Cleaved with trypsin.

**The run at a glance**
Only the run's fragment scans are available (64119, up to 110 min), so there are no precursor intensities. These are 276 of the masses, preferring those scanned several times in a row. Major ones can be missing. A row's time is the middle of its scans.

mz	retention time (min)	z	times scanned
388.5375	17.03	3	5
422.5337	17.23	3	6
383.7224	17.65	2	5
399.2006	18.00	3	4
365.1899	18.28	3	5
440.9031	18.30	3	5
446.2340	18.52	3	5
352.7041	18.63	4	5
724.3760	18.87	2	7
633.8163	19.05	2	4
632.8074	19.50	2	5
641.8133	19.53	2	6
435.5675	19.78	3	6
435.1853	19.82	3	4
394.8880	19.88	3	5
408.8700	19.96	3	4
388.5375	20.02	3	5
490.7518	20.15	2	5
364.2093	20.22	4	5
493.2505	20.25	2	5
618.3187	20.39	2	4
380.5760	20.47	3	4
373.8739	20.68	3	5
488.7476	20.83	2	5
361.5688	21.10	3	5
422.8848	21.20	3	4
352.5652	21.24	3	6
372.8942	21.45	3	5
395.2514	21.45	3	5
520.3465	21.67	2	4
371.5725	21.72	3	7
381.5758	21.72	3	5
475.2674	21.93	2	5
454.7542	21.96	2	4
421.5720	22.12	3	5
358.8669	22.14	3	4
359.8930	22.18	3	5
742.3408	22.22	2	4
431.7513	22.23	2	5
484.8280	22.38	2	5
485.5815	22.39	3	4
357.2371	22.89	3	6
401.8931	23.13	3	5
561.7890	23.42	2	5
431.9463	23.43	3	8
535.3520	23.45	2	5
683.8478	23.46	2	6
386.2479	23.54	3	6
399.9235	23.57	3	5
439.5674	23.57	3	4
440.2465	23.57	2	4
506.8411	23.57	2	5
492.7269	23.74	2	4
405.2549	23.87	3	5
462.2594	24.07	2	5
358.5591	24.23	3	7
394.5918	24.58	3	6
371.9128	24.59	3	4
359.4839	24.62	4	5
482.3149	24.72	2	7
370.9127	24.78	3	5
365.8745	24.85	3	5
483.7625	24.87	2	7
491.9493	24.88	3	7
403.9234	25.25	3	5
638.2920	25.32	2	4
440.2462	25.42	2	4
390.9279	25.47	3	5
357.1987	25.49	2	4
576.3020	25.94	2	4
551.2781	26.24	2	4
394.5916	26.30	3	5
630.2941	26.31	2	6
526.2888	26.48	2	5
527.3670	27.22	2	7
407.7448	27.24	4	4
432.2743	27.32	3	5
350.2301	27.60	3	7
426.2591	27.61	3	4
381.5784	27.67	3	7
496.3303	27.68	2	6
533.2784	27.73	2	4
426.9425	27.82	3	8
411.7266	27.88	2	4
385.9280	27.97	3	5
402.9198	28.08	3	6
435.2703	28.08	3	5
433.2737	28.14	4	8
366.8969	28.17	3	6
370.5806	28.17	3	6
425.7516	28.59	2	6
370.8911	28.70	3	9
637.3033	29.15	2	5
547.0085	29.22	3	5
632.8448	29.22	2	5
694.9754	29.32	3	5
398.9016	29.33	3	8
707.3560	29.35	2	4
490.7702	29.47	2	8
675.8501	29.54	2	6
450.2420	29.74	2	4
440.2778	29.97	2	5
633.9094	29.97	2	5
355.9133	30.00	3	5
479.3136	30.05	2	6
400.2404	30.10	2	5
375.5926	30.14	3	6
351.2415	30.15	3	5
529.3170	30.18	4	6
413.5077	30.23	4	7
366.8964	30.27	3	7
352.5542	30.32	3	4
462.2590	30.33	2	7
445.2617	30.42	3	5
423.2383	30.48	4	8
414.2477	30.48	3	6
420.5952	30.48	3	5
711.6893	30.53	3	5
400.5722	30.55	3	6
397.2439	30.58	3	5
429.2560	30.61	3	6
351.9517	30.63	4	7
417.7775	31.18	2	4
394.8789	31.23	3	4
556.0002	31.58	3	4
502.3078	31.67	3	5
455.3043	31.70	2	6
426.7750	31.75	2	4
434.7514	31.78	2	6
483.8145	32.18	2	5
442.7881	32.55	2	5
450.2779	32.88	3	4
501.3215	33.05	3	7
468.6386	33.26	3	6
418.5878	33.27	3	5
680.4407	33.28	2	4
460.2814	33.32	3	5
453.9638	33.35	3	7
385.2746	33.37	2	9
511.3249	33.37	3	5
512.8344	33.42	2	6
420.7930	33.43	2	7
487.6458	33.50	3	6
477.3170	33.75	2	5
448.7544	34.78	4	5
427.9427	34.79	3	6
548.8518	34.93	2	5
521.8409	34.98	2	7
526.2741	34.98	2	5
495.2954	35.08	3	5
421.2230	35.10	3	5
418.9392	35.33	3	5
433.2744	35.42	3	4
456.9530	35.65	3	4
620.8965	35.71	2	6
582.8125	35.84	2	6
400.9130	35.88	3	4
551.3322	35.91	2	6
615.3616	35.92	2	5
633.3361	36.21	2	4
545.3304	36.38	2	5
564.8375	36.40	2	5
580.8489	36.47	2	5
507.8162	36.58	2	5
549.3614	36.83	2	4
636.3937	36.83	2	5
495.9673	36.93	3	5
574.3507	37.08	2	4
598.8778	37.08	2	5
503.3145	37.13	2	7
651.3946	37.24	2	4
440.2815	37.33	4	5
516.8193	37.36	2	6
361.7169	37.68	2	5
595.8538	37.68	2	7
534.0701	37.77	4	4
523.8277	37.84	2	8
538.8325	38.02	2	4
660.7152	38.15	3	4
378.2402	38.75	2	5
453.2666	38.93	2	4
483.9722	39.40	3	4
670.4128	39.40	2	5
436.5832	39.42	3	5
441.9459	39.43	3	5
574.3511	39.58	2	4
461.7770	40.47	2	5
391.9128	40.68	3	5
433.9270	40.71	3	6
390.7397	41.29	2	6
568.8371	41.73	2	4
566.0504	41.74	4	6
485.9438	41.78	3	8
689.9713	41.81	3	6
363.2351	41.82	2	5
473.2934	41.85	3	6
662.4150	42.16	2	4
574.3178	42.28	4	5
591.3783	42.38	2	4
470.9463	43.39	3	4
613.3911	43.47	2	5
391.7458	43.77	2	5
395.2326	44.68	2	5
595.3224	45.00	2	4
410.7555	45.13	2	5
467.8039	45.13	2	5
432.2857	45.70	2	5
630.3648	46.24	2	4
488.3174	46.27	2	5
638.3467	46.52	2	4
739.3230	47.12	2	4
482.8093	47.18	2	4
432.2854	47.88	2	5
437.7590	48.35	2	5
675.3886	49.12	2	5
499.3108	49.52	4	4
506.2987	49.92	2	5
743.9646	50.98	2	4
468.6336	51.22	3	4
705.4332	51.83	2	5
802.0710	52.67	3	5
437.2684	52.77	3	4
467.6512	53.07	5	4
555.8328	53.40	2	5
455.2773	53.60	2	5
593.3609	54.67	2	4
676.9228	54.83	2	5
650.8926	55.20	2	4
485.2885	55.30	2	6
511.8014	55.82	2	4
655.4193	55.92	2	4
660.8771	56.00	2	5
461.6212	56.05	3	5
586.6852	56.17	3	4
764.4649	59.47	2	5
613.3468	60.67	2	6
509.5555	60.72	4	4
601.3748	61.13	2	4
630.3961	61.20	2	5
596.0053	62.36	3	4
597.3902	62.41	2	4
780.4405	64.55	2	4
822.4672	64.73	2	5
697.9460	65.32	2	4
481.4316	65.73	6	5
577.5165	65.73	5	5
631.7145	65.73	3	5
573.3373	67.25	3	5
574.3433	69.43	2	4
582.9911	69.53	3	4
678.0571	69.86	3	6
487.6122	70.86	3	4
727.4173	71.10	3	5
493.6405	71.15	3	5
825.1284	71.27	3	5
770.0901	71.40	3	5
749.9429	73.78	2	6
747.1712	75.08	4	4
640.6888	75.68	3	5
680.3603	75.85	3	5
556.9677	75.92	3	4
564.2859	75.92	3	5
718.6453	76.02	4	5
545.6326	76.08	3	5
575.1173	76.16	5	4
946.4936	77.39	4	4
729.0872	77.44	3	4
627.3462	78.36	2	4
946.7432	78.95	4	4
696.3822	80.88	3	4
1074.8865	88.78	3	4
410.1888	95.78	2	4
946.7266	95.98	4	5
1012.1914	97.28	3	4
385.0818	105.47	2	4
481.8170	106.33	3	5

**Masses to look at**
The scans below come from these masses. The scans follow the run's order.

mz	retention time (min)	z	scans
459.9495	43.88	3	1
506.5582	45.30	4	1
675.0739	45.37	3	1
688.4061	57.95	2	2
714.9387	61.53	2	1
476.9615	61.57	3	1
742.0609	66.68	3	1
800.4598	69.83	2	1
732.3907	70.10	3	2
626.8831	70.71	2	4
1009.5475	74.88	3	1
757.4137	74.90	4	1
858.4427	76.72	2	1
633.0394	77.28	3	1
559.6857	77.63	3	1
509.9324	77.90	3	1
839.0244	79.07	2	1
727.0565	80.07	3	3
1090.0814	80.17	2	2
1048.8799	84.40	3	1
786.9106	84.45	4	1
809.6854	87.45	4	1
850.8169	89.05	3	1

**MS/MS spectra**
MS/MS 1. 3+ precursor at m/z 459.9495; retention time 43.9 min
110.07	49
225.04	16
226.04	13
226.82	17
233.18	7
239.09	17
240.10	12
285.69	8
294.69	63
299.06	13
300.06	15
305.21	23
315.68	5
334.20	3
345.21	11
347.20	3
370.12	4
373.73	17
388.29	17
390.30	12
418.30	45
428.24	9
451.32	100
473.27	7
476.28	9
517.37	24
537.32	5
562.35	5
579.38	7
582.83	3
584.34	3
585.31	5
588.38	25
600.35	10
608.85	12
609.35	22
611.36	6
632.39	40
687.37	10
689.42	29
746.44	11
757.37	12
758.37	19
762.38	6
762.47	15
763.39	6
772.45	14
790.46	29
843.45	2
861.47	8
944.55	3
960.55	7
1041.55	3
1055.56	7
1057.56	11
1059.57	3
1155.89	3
Assignments:
y1 451.32
y2++ 294.69
H immonium 110.07
b1 418.30
b3 632.39
b5 790.46
b4 689.42
y2 588.38
b2 517.37
tag ion 305.21
y4++ 373.73
a5 762.47
b5-H2O 772.45
a1 390.30
y3++ 345.21
y5 861.47
y6 960.55
Top candidate: [+304.2071]-LVDGTHK[+304.2071] 99%

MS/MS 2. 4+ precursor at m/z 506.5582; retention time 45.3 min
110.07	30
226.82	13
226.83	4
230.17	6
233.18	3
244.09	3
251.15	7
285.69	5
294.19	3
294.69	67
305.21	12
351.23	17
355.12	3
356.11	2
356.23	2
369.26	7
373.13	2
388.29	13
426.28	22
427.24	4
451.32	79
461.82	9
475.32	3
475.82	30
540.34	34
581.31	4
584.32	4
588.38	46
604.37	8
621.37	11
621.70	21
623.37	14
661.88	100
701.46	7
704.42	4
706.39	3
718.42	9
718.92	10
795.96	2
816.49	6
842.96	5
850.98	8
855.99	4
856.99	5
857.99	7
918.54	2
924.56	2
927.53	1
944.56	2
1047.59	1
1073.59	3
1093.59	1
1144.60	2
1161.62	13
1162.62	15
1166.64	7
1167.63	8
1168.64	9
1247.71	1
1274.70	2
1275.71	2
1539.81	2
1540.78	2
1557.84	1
Assignments:
b6++ 661.88
y1 451.32
y2++ 294.69
y2 588.38
b4++ 540.34
b3++ 475.82
H immonium 110.07
b2++ 426.28
y3++ 351.23
tag ion 305.21
b7++ 13C 718.92
b7++ 718.42
b5++ 604.37
b1++ 369.26
internal IH 251.15
y3 701.46
y4 816.49
internal QD 244.09
internal EQD-H2O 355.12
y6 1073.59
internal EQD 373.13
y5 944.56
y5-NH3 927.53
Top candidate: [+304.2071]-K[+304.2071]NVEQDIHK[+304.2071] 99%

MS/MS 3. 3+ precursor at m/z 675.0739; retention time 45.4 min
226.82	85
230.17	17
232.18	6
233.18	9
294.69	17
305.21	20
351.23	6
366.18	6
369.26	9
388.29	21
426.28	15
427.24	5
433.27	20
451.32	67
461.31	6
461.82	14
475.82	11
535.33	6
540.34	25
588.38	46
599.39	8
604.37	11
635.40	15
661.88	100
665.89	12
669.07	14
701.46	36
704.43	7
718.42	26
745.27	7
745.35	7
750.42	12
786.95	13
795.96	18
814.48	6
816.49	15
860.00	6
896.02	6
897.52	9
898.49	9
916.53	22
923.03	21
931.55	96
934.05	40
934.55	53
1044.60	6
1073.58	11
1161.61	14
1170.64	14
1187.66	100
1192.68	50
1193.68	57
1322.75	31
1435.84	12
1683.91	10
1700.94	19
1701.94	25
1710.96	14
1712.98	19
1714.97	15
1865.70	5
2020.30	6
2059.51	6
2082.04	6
The same neutral mass as scan 2, in a different charge state and at about the same time. Recurring here: that scan's b7++, y1, y2, y2++, y3, y3++, y4 and y6.
Assignments:
b6++ 661.88
y1 451.32
y2 588.38
y3 701.46
b6 1322.75
b7++ 718.42
b4++ 540.34
tag ion 305.21
y2++ 294.69
y4 816.49
b2++ 426.28
precursor-H2O+++ 669.07
b8++ 786.95
b7 1435.84
b3++ 475.82
y6 1073.58
b5++ 604.37
b1++ 369.26
y3++ 351.23
internal DIH 366.18
Top candidate: [+304.2071]-K[+304.2071]NVEQDIHK[+304.2071] 99%

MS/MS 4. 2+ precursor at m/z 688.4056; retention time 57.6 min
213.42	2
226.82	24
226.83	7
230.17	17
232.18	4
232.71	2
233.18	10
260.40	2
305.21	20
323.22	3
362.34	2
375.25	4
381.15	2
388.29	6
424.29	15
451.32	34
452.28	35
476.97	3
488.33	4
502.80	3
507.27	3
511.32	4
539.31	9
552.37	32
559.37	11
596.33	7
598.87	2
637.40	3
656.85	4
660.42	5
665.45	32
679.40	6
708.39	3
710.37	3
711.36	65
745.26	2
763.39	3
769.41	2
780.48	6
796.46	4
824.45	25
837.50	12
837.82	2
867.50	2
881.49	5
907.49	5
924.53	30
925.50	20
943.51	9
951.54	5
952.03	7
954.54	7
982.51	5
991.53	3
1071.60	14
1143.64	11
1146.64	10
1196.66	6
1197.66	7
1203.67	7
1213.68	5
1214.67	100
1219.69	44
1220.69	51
Assignments:
b4 711.36
b1 452.28
y1 451.32
y2 552.37
y3 665.45
y6 924.53
b5 824.45
tag ion 305.21
b6 925.50
a1 424.29
y5 837.50
b2 539.31
b3 596.33
y4 780.48
precursor-H2O++ 679.40
b6-H2O 907.49
a2 511.32
a5 796.46
Top candidate: [+304.2071]-FSGDITK[+304.2071] 99%

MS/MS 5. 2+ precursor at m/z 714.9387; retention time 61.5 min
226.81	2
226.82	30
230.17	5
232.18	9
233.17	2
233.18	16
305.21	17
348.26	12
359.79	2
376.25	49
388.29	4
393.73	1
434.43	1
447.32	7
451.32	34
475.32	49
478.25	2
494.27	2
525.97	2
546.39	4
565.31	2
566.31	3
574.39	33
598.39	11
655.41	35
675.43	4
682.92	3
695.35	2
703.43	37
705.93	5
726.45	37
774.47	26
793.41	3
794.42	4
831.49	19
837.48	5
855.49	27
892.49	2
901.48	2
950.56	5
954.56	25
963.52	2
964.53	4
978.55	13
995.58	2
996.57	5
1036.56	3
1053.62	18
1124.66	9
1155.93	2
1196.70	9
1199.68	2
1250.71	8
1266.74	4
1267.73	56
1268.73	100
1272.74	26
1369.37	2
Assignments:
b1 376.25
b2 475.32
b4 703.43
y4 726.45
y3 655.41
y1 451.32
b3 574.39
y5 855.49
b5 774.47
y6 954.56
b6 831.49
y7 1053.62
tag ion 305.21
b7 978.55
a1 348.26
y2 598.39
a2 447.32
y5-H2O 837.48
a7 950.56
precursor-H2O++ 705.93
a3 546.39
a4 675.43
Top candidate: [+304.2071]-AVVEAGFK[+304.2071] 99%

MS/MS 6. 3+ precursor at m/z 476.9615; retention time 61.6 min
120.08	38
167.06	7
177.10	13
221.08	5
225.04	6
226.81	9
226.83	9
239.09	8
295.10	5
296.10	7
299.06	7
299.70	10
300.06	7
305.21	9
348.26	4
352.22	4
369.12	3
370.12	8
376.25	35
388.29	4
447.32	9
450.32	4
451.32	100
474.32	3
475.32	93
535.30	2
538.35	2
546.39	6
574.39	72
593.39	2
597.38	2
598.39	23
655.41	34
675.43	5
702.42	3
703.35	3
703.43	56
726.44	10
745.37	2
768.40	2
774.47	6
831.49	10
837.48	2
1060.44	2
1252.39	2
The same neutral mass as scan 5, in a different charge state and at about the same time. Recurring here: that scan's b3, b4, b5, b6, y1, y2, y3 and y4.
Assignments:
y1 451.32
b2 475.32
b3 574.39
b4 703.43
F immonium 120.08
b1 376.25
y3 655.41
y2 598.39
b6 831.49
y4 726.44
y2++ 299.70
tag ion 305.21
a2 447.32
a3 546.39
b5 774.47
a4 675.43
a1 348.26
y5-H2O 837.48
Top candidate: [+304.2071]-AVVEAGFK[+304.2071] 99%

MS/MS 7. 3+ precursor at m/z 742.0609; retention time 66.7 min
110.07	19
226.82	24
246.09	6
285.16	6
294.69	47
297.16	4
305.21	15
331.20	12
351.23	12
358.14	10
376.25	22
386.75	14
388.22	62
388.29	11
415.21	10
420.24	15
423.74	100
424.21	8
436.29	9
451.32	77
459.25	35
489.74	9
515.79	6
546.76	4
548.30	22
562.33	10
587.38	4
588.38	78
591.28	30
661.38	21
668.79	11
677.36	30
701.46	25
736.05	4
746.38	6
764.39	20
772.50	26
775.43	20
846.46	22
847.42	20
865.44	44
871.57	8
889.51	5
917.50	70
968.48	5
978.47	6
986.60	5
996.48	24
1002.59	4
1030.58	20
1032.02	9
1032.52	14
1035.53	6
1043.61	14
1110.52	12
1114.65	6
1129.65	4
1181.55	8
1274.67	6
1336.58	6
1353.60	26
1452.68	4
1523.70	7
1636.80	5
Assignments:
y2 588.38
y1 451.32
y2++ 294.69
b5 865.44
b3 677.36
b10 1353.60
y4 772.50
y3 701.46
b6 996.48
b1 376.25
b4 764.39
b5-H2O 847.42
H immonium 110.07
tag ion 305.21
y7 1043.61
y4++ 386.75
b7 1110.52
y3++ 351.23
b2 562.33
internal NAGD 358.14
y5++ 436.29
y5 871.57
b8 1181.55
b12 1523.70
y8 1114.65
internal MN 246.09
b10-NH3 1336.58
b4-H2O 746.38
b6-H2O 978.47
b13 1636.80
a6 968.48
y6 986.60
b11 1452.68
precursor-H2O+++ 736.05
Top candidate: [+304.2071]-AWDSTMNAGDVALHK[+304.2071] 99%

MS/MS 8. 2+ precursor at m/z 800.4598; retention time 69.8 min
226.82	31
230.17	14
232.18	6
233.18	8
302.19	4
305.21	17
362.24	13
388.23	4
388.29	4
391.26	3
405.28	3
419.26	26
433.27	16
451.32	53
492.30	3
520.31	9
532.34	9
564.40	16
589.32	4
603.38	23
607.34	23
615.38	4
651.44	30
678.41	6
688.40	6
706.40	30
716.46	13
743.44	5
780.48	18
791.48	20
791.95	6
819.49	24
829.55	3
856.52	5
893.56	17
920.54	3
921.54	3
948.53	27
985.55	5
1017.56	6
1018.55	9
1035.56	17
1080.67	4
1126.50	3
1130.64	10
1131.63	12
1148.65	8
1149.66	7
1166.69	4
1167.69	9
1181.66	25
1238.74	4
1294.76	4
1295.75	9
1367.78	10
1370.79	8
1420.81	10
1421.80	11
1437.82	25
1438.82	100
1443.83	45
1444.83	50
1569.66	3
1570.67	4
Assignments:
b1 419.26
y11 1181.66
tag ion 305.21
precursor-NH3++ 791.95
b5 856.52
b4 743.44
y9 985.55
y4 388.23
b3 615.38
a1 391.26
Top candidate: [+304.2071]-NPVQIINEAAAR 90%

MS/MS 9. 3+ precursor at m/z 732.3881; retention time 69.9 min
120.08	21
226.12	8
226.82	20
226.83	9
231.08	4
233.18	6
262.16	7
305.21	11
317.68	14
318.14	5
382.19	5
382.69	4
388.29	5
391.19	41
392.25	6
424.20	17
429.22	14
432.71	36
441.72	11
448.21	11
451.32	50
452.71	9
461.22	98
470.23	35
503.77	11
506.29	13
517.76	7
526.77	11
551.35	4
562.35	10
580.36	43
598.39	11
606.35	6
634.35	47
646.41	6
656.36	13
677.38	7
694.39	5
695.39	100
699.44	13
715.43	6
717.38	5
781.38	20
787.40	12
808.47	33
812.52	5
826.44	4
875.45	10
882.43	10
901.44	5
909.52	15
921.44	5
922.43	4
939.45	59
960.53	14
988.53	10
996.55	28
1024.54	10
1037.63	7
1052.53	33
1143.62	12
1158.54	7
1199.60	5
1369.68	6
Assignments:
y3 695.39
b6 939.45
y1 451.32
b3 634.35
y2 580.36
y4 808.47
b7 1052.53
y6 996.55
F immonium 120.08
b4 781.38
y5 909.52
b2 506.29
y7 1143.62
tag ion 305.21
b5 882.43
y2-H2O 562.35
b6-CH4SO 875.45
a7 1024.54
b7-CH4SO 988.53
y3-H2O 677.38
b10-H2O 1369.68
b1 392.25
a3 606.35
b4-CH4SO 717.38
b8 1199.60
b6-H2O 921.44
b6-NH3 922.43
Top candidate: [+304.2071]-SNQM[+15.9949]TGLFSTIDEK[+304.2071] 99%
Probable second peptide in the scan: [+304.2071]-STYMNQEPGALTFK[+304.2071] [z=3] - y2 598.39, b3 656.36, y3 699.44, b4 787.40, y4 812.52, b5 901.44, y7 1037.63, b7 1158.54

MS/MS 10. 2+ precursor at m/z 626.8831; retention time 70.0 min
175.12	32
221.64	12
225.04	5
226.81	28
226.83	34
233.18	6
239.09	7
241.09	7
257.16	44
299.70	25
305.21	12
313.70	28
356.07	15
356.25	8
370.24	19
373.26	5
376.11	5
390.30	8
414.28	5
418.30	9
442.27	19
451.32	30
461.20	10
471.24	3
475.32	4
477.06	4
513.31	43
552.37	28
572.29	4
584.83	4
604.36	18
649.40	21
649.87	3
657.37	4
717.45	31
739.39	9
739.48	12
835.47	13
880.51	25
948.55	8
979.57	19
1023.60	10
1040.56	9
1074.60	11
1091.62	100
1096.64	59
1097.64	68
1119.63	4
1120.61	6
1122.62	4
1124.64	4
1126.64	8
Assignments:
y2-NH3 257.16
y1 175.12
b4 717.45
b5 880.51
y5 649.40
b6 979.57
b3 604.36
y7 835.47
tag ion 305.21
b1 418.30
a1 390.30
y3 373.26
b2 475.32
Top candidate: [+304.2071]-LGEIYVVR 99%

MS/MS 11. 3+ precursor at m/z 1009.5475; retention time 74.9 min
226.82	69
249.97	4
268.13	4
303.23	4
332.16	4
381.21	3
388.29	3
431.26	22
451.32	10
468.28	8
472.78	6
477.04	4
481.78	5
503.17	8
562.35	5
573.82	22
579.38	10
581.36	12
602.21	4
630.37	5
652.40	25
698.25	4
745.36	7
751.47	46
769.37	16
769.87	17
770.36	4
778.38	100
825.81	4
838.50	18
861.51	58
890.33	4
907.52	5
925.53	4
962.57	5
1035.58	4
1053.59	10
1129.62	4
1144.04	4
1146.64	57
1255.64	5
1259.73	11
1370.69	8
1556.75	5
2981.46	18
Assignments:
y5 861.51
y8 1146.64
b4 751.47
b3 652.40
y5++ 431.26
y8++ 573.82
b5 838.50
b2 581.36
y9 1259.73
b7 1053.59
y1 451.32
y2 579.38
b1 468.28
b10 1370.69
y6-H2O++ 472.78
b9 1255.64
y6++ 481.78
b6-H2O 907.52
y6 962.57
y9++ 630.37
y2-NH3 562.35
y8-NH3 1129.62
b7-H2O 1035.58
b6 925.53
Top candidate: [+304.2071]-YLAVSSQSDDNALVLPSTPGQQK[+304.2071] 99%

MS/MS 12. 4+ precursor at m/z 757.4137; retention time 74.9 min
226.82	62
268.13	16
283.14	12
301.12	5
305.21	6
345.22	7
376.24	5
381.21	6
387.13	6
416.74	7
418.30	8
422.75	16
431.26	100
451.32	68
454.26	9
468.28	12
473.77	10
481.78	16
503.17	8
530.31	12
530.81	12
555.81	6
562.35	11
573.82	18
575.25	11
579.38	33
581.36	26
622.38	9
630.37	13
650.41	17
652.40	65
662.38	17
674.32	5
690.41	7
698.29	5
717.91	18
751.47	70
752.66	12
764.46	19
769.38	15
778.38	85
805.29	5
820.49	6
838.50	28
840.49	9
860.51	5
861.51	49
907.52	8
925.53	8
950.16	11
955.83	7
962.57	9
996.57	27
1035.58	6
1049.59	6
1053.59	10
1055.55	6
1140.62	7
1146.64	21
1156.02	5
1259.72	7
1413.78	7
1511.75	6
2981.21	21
Same neutral mass as scan 11, at another charge and at about the same time. Recurring here: that scan's y2, y5, y5++, y6++, y8, y8++, y9 and y9++.
Assignments:
y5++ 431.26
b4 751.47
y1 451.32
b3 652.40
y5 861.51
y2 579.38
b5 838.50
b2 581.36
y8 1146.64
y4 764.46
y8++ 573.82
y6++ 481.78
y5-NH3++ 422.75
y9++ 630.37
internal PGQ 283.14
b1 468.28
y2-NH3 562.35
b7 1053.59
b6-H2O 907.52
b6 925.53
y3-NH3 690.41
y9 1259.72
b8 1140.62
b7-H2O 1035.58
y7 1049.59
tag ion 305.21
b5-H2O 820.49
internal DNA 301.12
Top candidate: [+304.2071]-YLAVSSQSDDNALVLPSTPGQQK[+304.2071] 99%

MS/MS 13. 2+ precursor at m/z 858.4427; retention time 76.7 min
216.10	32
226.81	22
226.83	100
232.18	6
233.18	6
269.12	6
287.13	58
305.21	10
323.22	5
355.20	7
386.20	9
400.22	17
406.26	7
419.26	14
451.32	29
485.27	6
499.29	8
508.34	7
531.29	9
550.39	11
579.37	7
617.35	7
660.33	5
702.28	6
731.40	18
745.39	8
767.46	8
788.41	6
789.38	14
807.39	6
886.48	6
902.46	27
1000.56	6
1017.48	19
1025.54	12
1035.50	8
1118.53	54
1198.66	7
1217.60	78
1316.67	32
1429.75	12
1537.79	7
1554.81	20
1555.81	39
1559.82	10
Assignments:
y10 1217.60
b3 287.13
y9 1118.53
b2 216.10
y11 1316.67
y7 902.46
y8 1017.48
b4 400.22
y6 789.38
y12 1429.75
y4 531.29
b5 499.29
b3-H2O 269.12
y5 660.33
Top candidate: TNALVVTDIEENLER 99%

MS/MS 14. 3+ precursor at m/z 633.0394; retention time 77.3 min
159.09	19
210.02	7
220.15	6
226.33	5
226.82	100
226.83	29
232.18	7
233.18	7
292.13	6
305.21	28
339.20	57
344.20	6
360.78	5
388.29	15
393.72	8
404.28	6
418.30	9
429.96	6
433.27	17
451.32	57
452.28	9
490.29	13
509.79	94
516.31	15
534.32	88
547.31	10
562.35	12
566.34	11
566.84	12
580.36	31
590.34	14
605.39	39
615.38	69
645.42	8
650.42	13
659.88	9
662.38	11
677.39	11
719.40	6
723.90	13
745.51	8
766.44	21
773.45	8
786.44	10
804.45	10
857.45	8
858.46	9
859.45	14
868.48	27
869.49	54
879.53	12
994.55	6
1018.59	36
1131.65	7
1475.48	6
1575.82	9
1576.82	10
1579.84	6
Assignments:
b6++ 509.79
b3++ 339.20
y1 451.32
b6 1018.59
y2 580.36
tag ion 305.21
y3 766.44
W immonium 159.09
b9++ 723.90
y4 879.53
y2-H2O 562.35
b7++ 13C 566.84
b7++ 566.34
b3 677.39
b5++ 452.28
b4-NH3 773.45
y5 994.55
Top candidate: [+304.2071]-RTDIIDIWEK[+304.2071] 99%

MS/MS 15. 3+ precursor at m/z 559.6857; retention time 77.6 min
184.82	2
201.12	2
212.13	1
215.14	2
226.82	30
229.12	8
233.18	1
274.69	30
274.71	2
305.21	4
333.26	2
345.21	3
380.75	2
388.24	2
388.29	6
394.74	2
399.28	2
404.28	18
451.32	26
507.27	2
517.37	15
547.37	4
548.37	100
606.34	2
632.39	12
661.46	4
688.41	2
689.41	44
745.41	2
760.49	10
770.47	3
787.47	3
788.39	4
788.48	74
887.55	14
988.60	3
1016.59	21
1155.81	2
Assignments:
y2 548.37
y2++ 274.69
y1 451.32
b6 1016.59
b1 404.28
b5 887.55
tag ion 305.21
y3 661.46
Top candidate: [+304.2071]-VELQIELPK[+304.2071] 95%

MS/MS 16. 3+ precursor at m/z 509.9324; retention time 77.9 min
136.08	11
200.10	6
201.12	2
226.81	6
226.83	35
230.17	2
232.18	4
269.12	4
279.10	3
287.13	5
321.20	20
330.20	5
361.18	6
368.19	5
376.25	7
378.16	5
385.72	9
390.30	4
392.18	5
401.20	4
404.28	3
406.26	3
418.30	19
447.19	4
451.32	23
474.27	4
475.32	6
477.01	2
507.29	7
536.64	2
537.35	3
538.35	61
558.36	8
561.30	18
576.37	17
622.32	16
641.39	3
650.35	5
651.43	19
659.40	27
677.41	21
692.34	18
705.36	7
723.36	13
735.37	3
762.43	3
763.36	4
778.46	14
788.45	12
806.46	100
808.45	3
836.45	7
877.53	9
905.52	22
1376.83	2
Assignments:
y6 692.34
y5 561.30
b3 622.32
b4 723.36
b4-H2O 705.36
b2 507.29
b1 376.25
b5 836.45
y3 361.18
y2-NH3 287.13
y4 474.27
Top candidate: [+304.2071]-AMDTLMSLGER 99%

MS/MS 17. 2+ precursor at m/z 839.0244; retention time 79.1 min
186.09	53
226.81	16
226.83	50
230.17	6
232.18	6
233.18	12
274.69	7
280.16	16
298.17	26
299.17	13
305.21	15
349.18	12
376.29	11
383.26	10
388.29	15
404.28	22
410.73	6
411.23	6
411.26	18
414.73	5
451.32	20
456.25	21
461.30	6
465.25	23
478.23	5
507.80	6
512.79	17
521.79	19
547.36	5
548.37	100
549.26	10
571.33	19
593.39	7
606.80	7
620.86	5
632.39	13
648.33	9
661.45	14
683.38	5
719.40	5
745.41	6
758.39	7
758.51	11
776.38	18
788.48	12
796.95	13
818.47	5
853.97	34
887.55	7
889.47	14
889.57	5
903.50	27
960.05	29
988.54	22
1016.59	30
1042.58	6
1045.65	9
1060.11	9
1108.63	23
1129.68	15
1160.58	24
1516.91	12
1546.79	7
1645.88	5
The same neutral mass as scan 15, in a different charge state. Shared peaks include that scan's b1, b5, b6, y1, y2 and y3.
Assignments:
y2 548.37
b6 1016.59
b1 404.28
y1 451.32
b7 1129.68
tag ion 305.21
y3 661.45
a1 376.29
b5 887.55
Top candidate: [+304.2071]-VELQIELPK[+304.2071] 99%

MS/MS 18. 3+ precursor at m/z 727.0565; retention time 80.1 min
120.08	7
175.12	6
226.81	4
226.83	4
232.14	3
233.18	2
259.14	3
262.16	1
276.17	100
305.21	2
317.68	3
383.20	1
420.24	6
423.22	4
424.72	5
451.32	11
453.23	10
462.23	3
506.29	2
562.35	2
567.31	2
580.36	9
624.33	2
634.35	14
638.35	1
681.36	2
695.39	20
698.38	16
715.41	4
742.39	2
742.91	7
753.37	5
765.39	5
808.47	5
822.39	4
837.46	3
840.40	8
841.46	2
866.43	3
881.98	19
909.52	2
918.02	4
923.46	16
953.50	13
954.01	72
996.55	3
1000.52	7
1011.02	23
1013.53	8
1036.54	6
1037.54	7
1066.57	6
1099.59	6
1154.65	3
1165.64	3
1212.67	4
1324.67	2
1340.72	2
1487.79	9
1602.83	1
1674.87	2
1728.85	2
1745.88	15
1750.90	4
Relative to scan 9, the neutral mass is about 15.99 Da lighter. Recurring here: scan 9's b2, b3, y1, y2, y3, y4, y5 and y6. Moved by the same mass: that scan's b4 to 765.39, b5 to 866.43, b6 to 923.46, b7 to 1036.54.
Assignments:
y3 695.39
b6 923.46
b3 634.35
y1 451.32
y2 580.36
F immonium 120.08
b7 13C 1037.54
b7 1036.54
b4 765.39
y4 808.47
b5 866.43
y6 996.55
y5 909.52
tag ion 305.21
y2-H2O 562.35
b13 1728.85
b2 506.29
Top candidate: [+304.2071]-SNQMTGLFSTIDEK[+304.2071] 99%

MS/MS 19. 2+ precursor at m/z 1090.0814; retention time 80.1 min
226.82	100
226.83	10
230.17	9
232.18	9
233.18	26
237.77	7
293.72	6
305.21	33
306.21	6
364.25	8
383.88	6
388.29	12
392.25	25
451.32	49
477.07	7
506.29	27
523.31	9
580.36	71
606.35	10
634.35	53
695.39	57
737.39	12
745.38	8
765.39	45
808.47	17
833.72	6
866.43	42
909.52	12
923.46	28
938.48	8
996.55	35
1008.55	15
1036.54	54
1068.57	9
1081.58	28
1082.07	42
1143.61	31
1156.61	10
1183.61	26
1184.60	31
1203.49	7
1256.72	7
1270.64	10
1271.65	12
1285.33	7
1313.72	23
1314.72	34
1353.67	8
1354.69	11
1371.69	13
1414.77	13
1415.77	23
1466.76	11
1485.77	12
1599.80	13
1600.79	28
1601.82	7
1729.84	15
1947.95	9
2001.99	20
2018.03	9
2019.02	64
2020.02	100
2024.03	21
Same neutral mass as scan 18, in a different charge state and at about the same time. Shared peaks include that scan's b6, b7, y1, y2, y3, y4, y5 and y6.
Assignments:
y2 580.36
y3 695.39
b7 1036.54
b3 634.35
y1 451.32
b4 765.39
b5 866.43
y6 996.55
y9 13C 1314.72
tag ion 305.21
y7 1143.61
b8 13C 1184.60
b6 923.46
b2 506.29
b8 1183.61
b1 392.25
y9 1313.72
y4 808.47
a7 1008.55
b12 1599.80
y10 1414.77
b10 1371.69
y5 909.52
b9 13C 1271.65
a4 737.39
b11-H2O 1466.76
b9 1270.64
a3 606.35
b10-H2O 1353.67
a1 364.25
Top candidate: [+304.2071]-SNQMTGLFSTIDEK[+304.2071] 99%

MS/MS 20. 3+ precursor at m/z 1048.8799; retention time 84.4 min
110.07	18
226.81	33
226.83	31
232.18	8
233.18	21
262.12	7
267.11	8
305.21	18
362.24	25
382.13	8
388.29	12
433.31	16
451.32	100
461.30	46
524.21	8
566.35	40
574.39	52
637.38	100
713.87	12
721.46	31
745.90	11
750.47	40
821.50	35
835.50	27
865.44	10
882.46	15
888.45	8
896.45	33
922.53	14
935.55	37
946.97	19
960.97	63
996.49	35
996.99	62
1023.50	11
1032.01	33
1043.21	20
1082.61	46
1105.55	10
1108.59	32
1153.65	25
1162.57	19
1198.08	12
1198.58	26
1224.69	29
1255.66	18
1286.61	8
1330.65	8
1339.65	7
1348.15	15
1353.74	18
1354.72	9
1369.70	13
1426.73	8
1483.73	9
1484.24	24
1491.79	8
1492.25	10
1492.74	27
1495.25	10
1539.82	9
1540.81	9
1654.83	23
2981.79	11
Assignments:
y1 451.32
y3 637.38
b15++ 960.97
b16++ 13C 996.99
b3 574.39
b2 461.30
y7 1082.61
y2 566.35
y4 750.47
y6 935.55
y5 821.50
b16++ 996.49
b17++ 1032.01
b14++ 896.45
b8 1108.59
b4 721.46
y9 1224.69
b5 835.50
b20++ 13C 1198.58
b1 362.24
y8 1153.65
b13 1654.83
precursor-NH3+++ 1043.21
b19++ 1162.57
y10 1353.74
H immonium 110.07
tag ion 305.21
b9 1255.66
a2 433.31
b6 922.53
b10 1369.70
b20++ 1198.08
b17-NH3++ 1023.50
y11++ 745.90
b18++ 1105.55
b12 13C 1540.81
b12 1539.82
b11 1426.73
internal HE 267.11
internal DHE 382.13
internal FN 262.12
Top candidate: [+304.2071]-GVLFNSGEFNGLDHEAAFNAIADK[+304.2071] 99%

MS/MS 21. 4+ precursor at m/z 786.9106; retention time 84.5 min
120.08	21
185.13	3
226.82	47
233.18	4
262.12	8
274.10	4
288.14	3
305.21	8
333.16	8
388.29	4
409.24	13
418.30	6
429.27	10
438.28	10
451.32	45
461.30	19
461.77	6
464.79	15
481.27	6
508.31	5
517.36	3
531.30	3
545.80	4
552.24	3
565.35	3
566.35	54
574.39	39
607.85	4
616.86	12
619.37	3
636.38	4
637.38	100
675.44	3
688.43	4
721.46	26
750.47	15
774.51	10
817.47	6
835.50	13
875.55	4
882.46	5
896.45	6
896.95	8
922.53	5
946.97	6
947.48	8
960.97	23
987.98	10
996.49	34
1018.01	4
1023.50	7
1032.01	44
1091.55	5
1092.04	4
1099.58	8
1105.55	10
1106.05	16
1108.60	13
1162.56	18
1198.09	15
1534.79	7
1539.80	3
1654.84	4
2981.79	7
The same neutral mass as scan 20, in a different charge state and at about the same time. The peaks in common include scan 20's b17++, b18++, b19++, b20++, y1, y2, y3 and y4.
Assignments:
y3 637.38
y2 566.35
y1 451.32
b17++ 1032.01
b3 574.39
b16++ 996.49
b4 721.46
b15++ 960.97
F immonium 120.08
b2 461.30
b19++ 1162.56
b18++ 13C 1106.05
y4 750.47
b20++ 1198.09
b8 1108.60
b5 835.50
b18++ 1105.55
b16-NH3++ 987.98
internal FN 262.12
internal AFN 333.16
b14++ 13C 896.95
tag ion 305.21
b17-NH3++ 1023.50
b14++ 896.45
b6 922.53
b13 1654.84
internal SGE 274.10
internal AI 185.13
y3-H2O 619.37
b12 1539.80
Top candidate: [+304.2071]-GVLFNSGEFNGLDHEAAFNAIADK[+304.2071] 99%

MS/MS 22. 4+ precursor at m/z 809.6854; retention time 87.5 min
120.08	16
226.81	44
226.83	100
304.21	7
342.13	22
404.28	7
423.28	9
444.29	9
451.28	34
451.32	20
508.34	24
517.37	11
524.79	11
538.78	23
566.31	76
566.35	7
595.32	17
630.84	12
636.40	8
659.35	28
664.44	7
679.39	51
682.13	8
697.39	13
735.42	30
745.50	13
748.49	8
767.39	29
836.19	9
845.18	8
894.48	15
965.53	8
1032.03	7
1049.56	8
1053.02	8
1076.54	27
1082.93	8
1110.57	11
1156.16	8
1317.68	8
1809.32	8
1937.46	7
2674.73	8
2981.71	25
Assignments:
y2 508.34
y1 451.32
F immonium 120.08
b5 894.48
b2 517.37
y4 636.40
b6 965.53
b16++ 1032.03
b1 404.28
b3 664.44
Top candidate: [+304.2071]-VLFDDATFAINEGEHVGVIGPNGAGK[+304.2071] 90%

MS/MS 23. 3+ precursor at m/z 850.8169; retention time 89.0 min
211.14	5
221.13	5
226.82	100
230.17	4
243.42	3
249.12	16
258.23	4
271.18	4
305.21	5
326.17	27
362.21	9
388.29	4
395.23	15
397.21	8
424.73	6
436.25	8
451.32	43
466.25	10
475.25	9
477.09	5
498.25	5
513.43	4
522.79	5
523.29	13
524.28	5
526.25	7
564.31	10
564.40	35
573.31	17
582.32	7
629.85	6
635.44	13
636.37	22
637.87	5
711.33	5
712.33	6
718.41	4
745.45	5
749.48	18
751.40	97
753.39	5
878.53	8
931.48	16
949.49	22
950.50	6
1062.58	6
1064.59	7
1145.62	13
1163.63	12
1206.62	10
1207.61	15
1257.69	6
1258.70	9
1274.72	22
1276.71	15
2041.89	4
Assignments:
b4 751.40
y1 451.32
y2 564.40
internal IDP 326.17
b6 949.49
y9 1274.72
b3 636.37
y4 749.48
b6-H2O 931.48
b9 1276.71
b8-H2O 1145.62
y3 635.44
b2 523.29
b8 1163.63
b9-H2O 1258.70
internal PLDA 397.21
y5 878.53
b1 436.25
y7 1064.59
internal PLDAE 526.25
y9-NH3 1257.69
b7 1062.58
internal LP 211.14
y9++ 637.87
y7-NH3++ 524.28
tag ion 305.21
Top candidate: [+304.2071]-MSIDPTLTLPLDAENALK[+304.2071] 99%

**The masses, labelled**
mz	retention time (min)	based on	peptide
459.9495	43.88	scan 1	[+304.2071]-LVDGTHK[+304.2071]
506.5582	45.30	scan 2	[+304.2071]-K[+304.2071]NVEQDIHK[+304.2071]
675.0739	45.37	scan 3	[+304.2071]-K[+304.2071]NVEQDIHK[+304.2071]
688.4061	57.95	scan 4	[+304.2071]-FSGDITK[+304.2071]
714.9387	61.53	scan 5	[+304.2071]-AVVEAGFK[+304.2071]
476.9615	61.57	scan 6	[+304.2071]-AVVEAGFK[+304.2071]
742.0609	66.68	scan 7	[+304.2071]-AWDSTMNAGDVALHK[+304.2071]
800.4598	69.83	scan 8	[+304.2071]-NPVQIINEAAAR
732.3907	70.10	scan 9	[+304.2071]-SNQM[+15.9949]TGLFSTIDEK[+304.2071]
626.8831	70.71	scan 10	[+304.2071]-LGEIYVVR
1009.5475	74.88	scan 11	[+304.2071]-YLAVSSQSDDNALVLPSTPGQQK[+304.2071]
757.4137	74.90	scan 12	[+304.2071]-YLAVSSQSDDNALVLPSTPGQQK[+304.2071]
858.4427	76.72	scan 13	TNALVVTDIEENLER
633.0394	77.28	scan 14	[+304.2071]-RTDIIDIWEK[+304.2071]
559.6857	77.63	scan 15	[+304.2071]-VELQIELPK[+304.2071]
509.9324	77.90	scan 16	[+304.2071]-AMDTLMSLGER
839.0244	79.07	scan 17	[+304.2071]-VELQIELPK[+304.2071]
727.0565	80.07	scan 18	[+304.2071]-SNQMTGLFSTIDEK[+304.2071]
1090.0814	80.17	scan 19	[+304.2071]-SNQMTGLFSTIDEK[+304.2071]
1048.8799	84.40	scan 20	[+304.2071]-GVLFNSGEFNGLDHEAAFNAIADK[+304.2071]
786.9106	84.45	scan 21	[+304.2071]-GVLFNSGEFNGLDHEAAFNAIADK[+304.2071]
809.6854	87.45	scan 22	[+304.2071]-VLFDDATFAINEGEHVGVIGPNGAGK[+304.2071]
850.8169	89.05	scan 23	[+304.2071]-MSIDPTLTLPLDAENALK[+304.2071]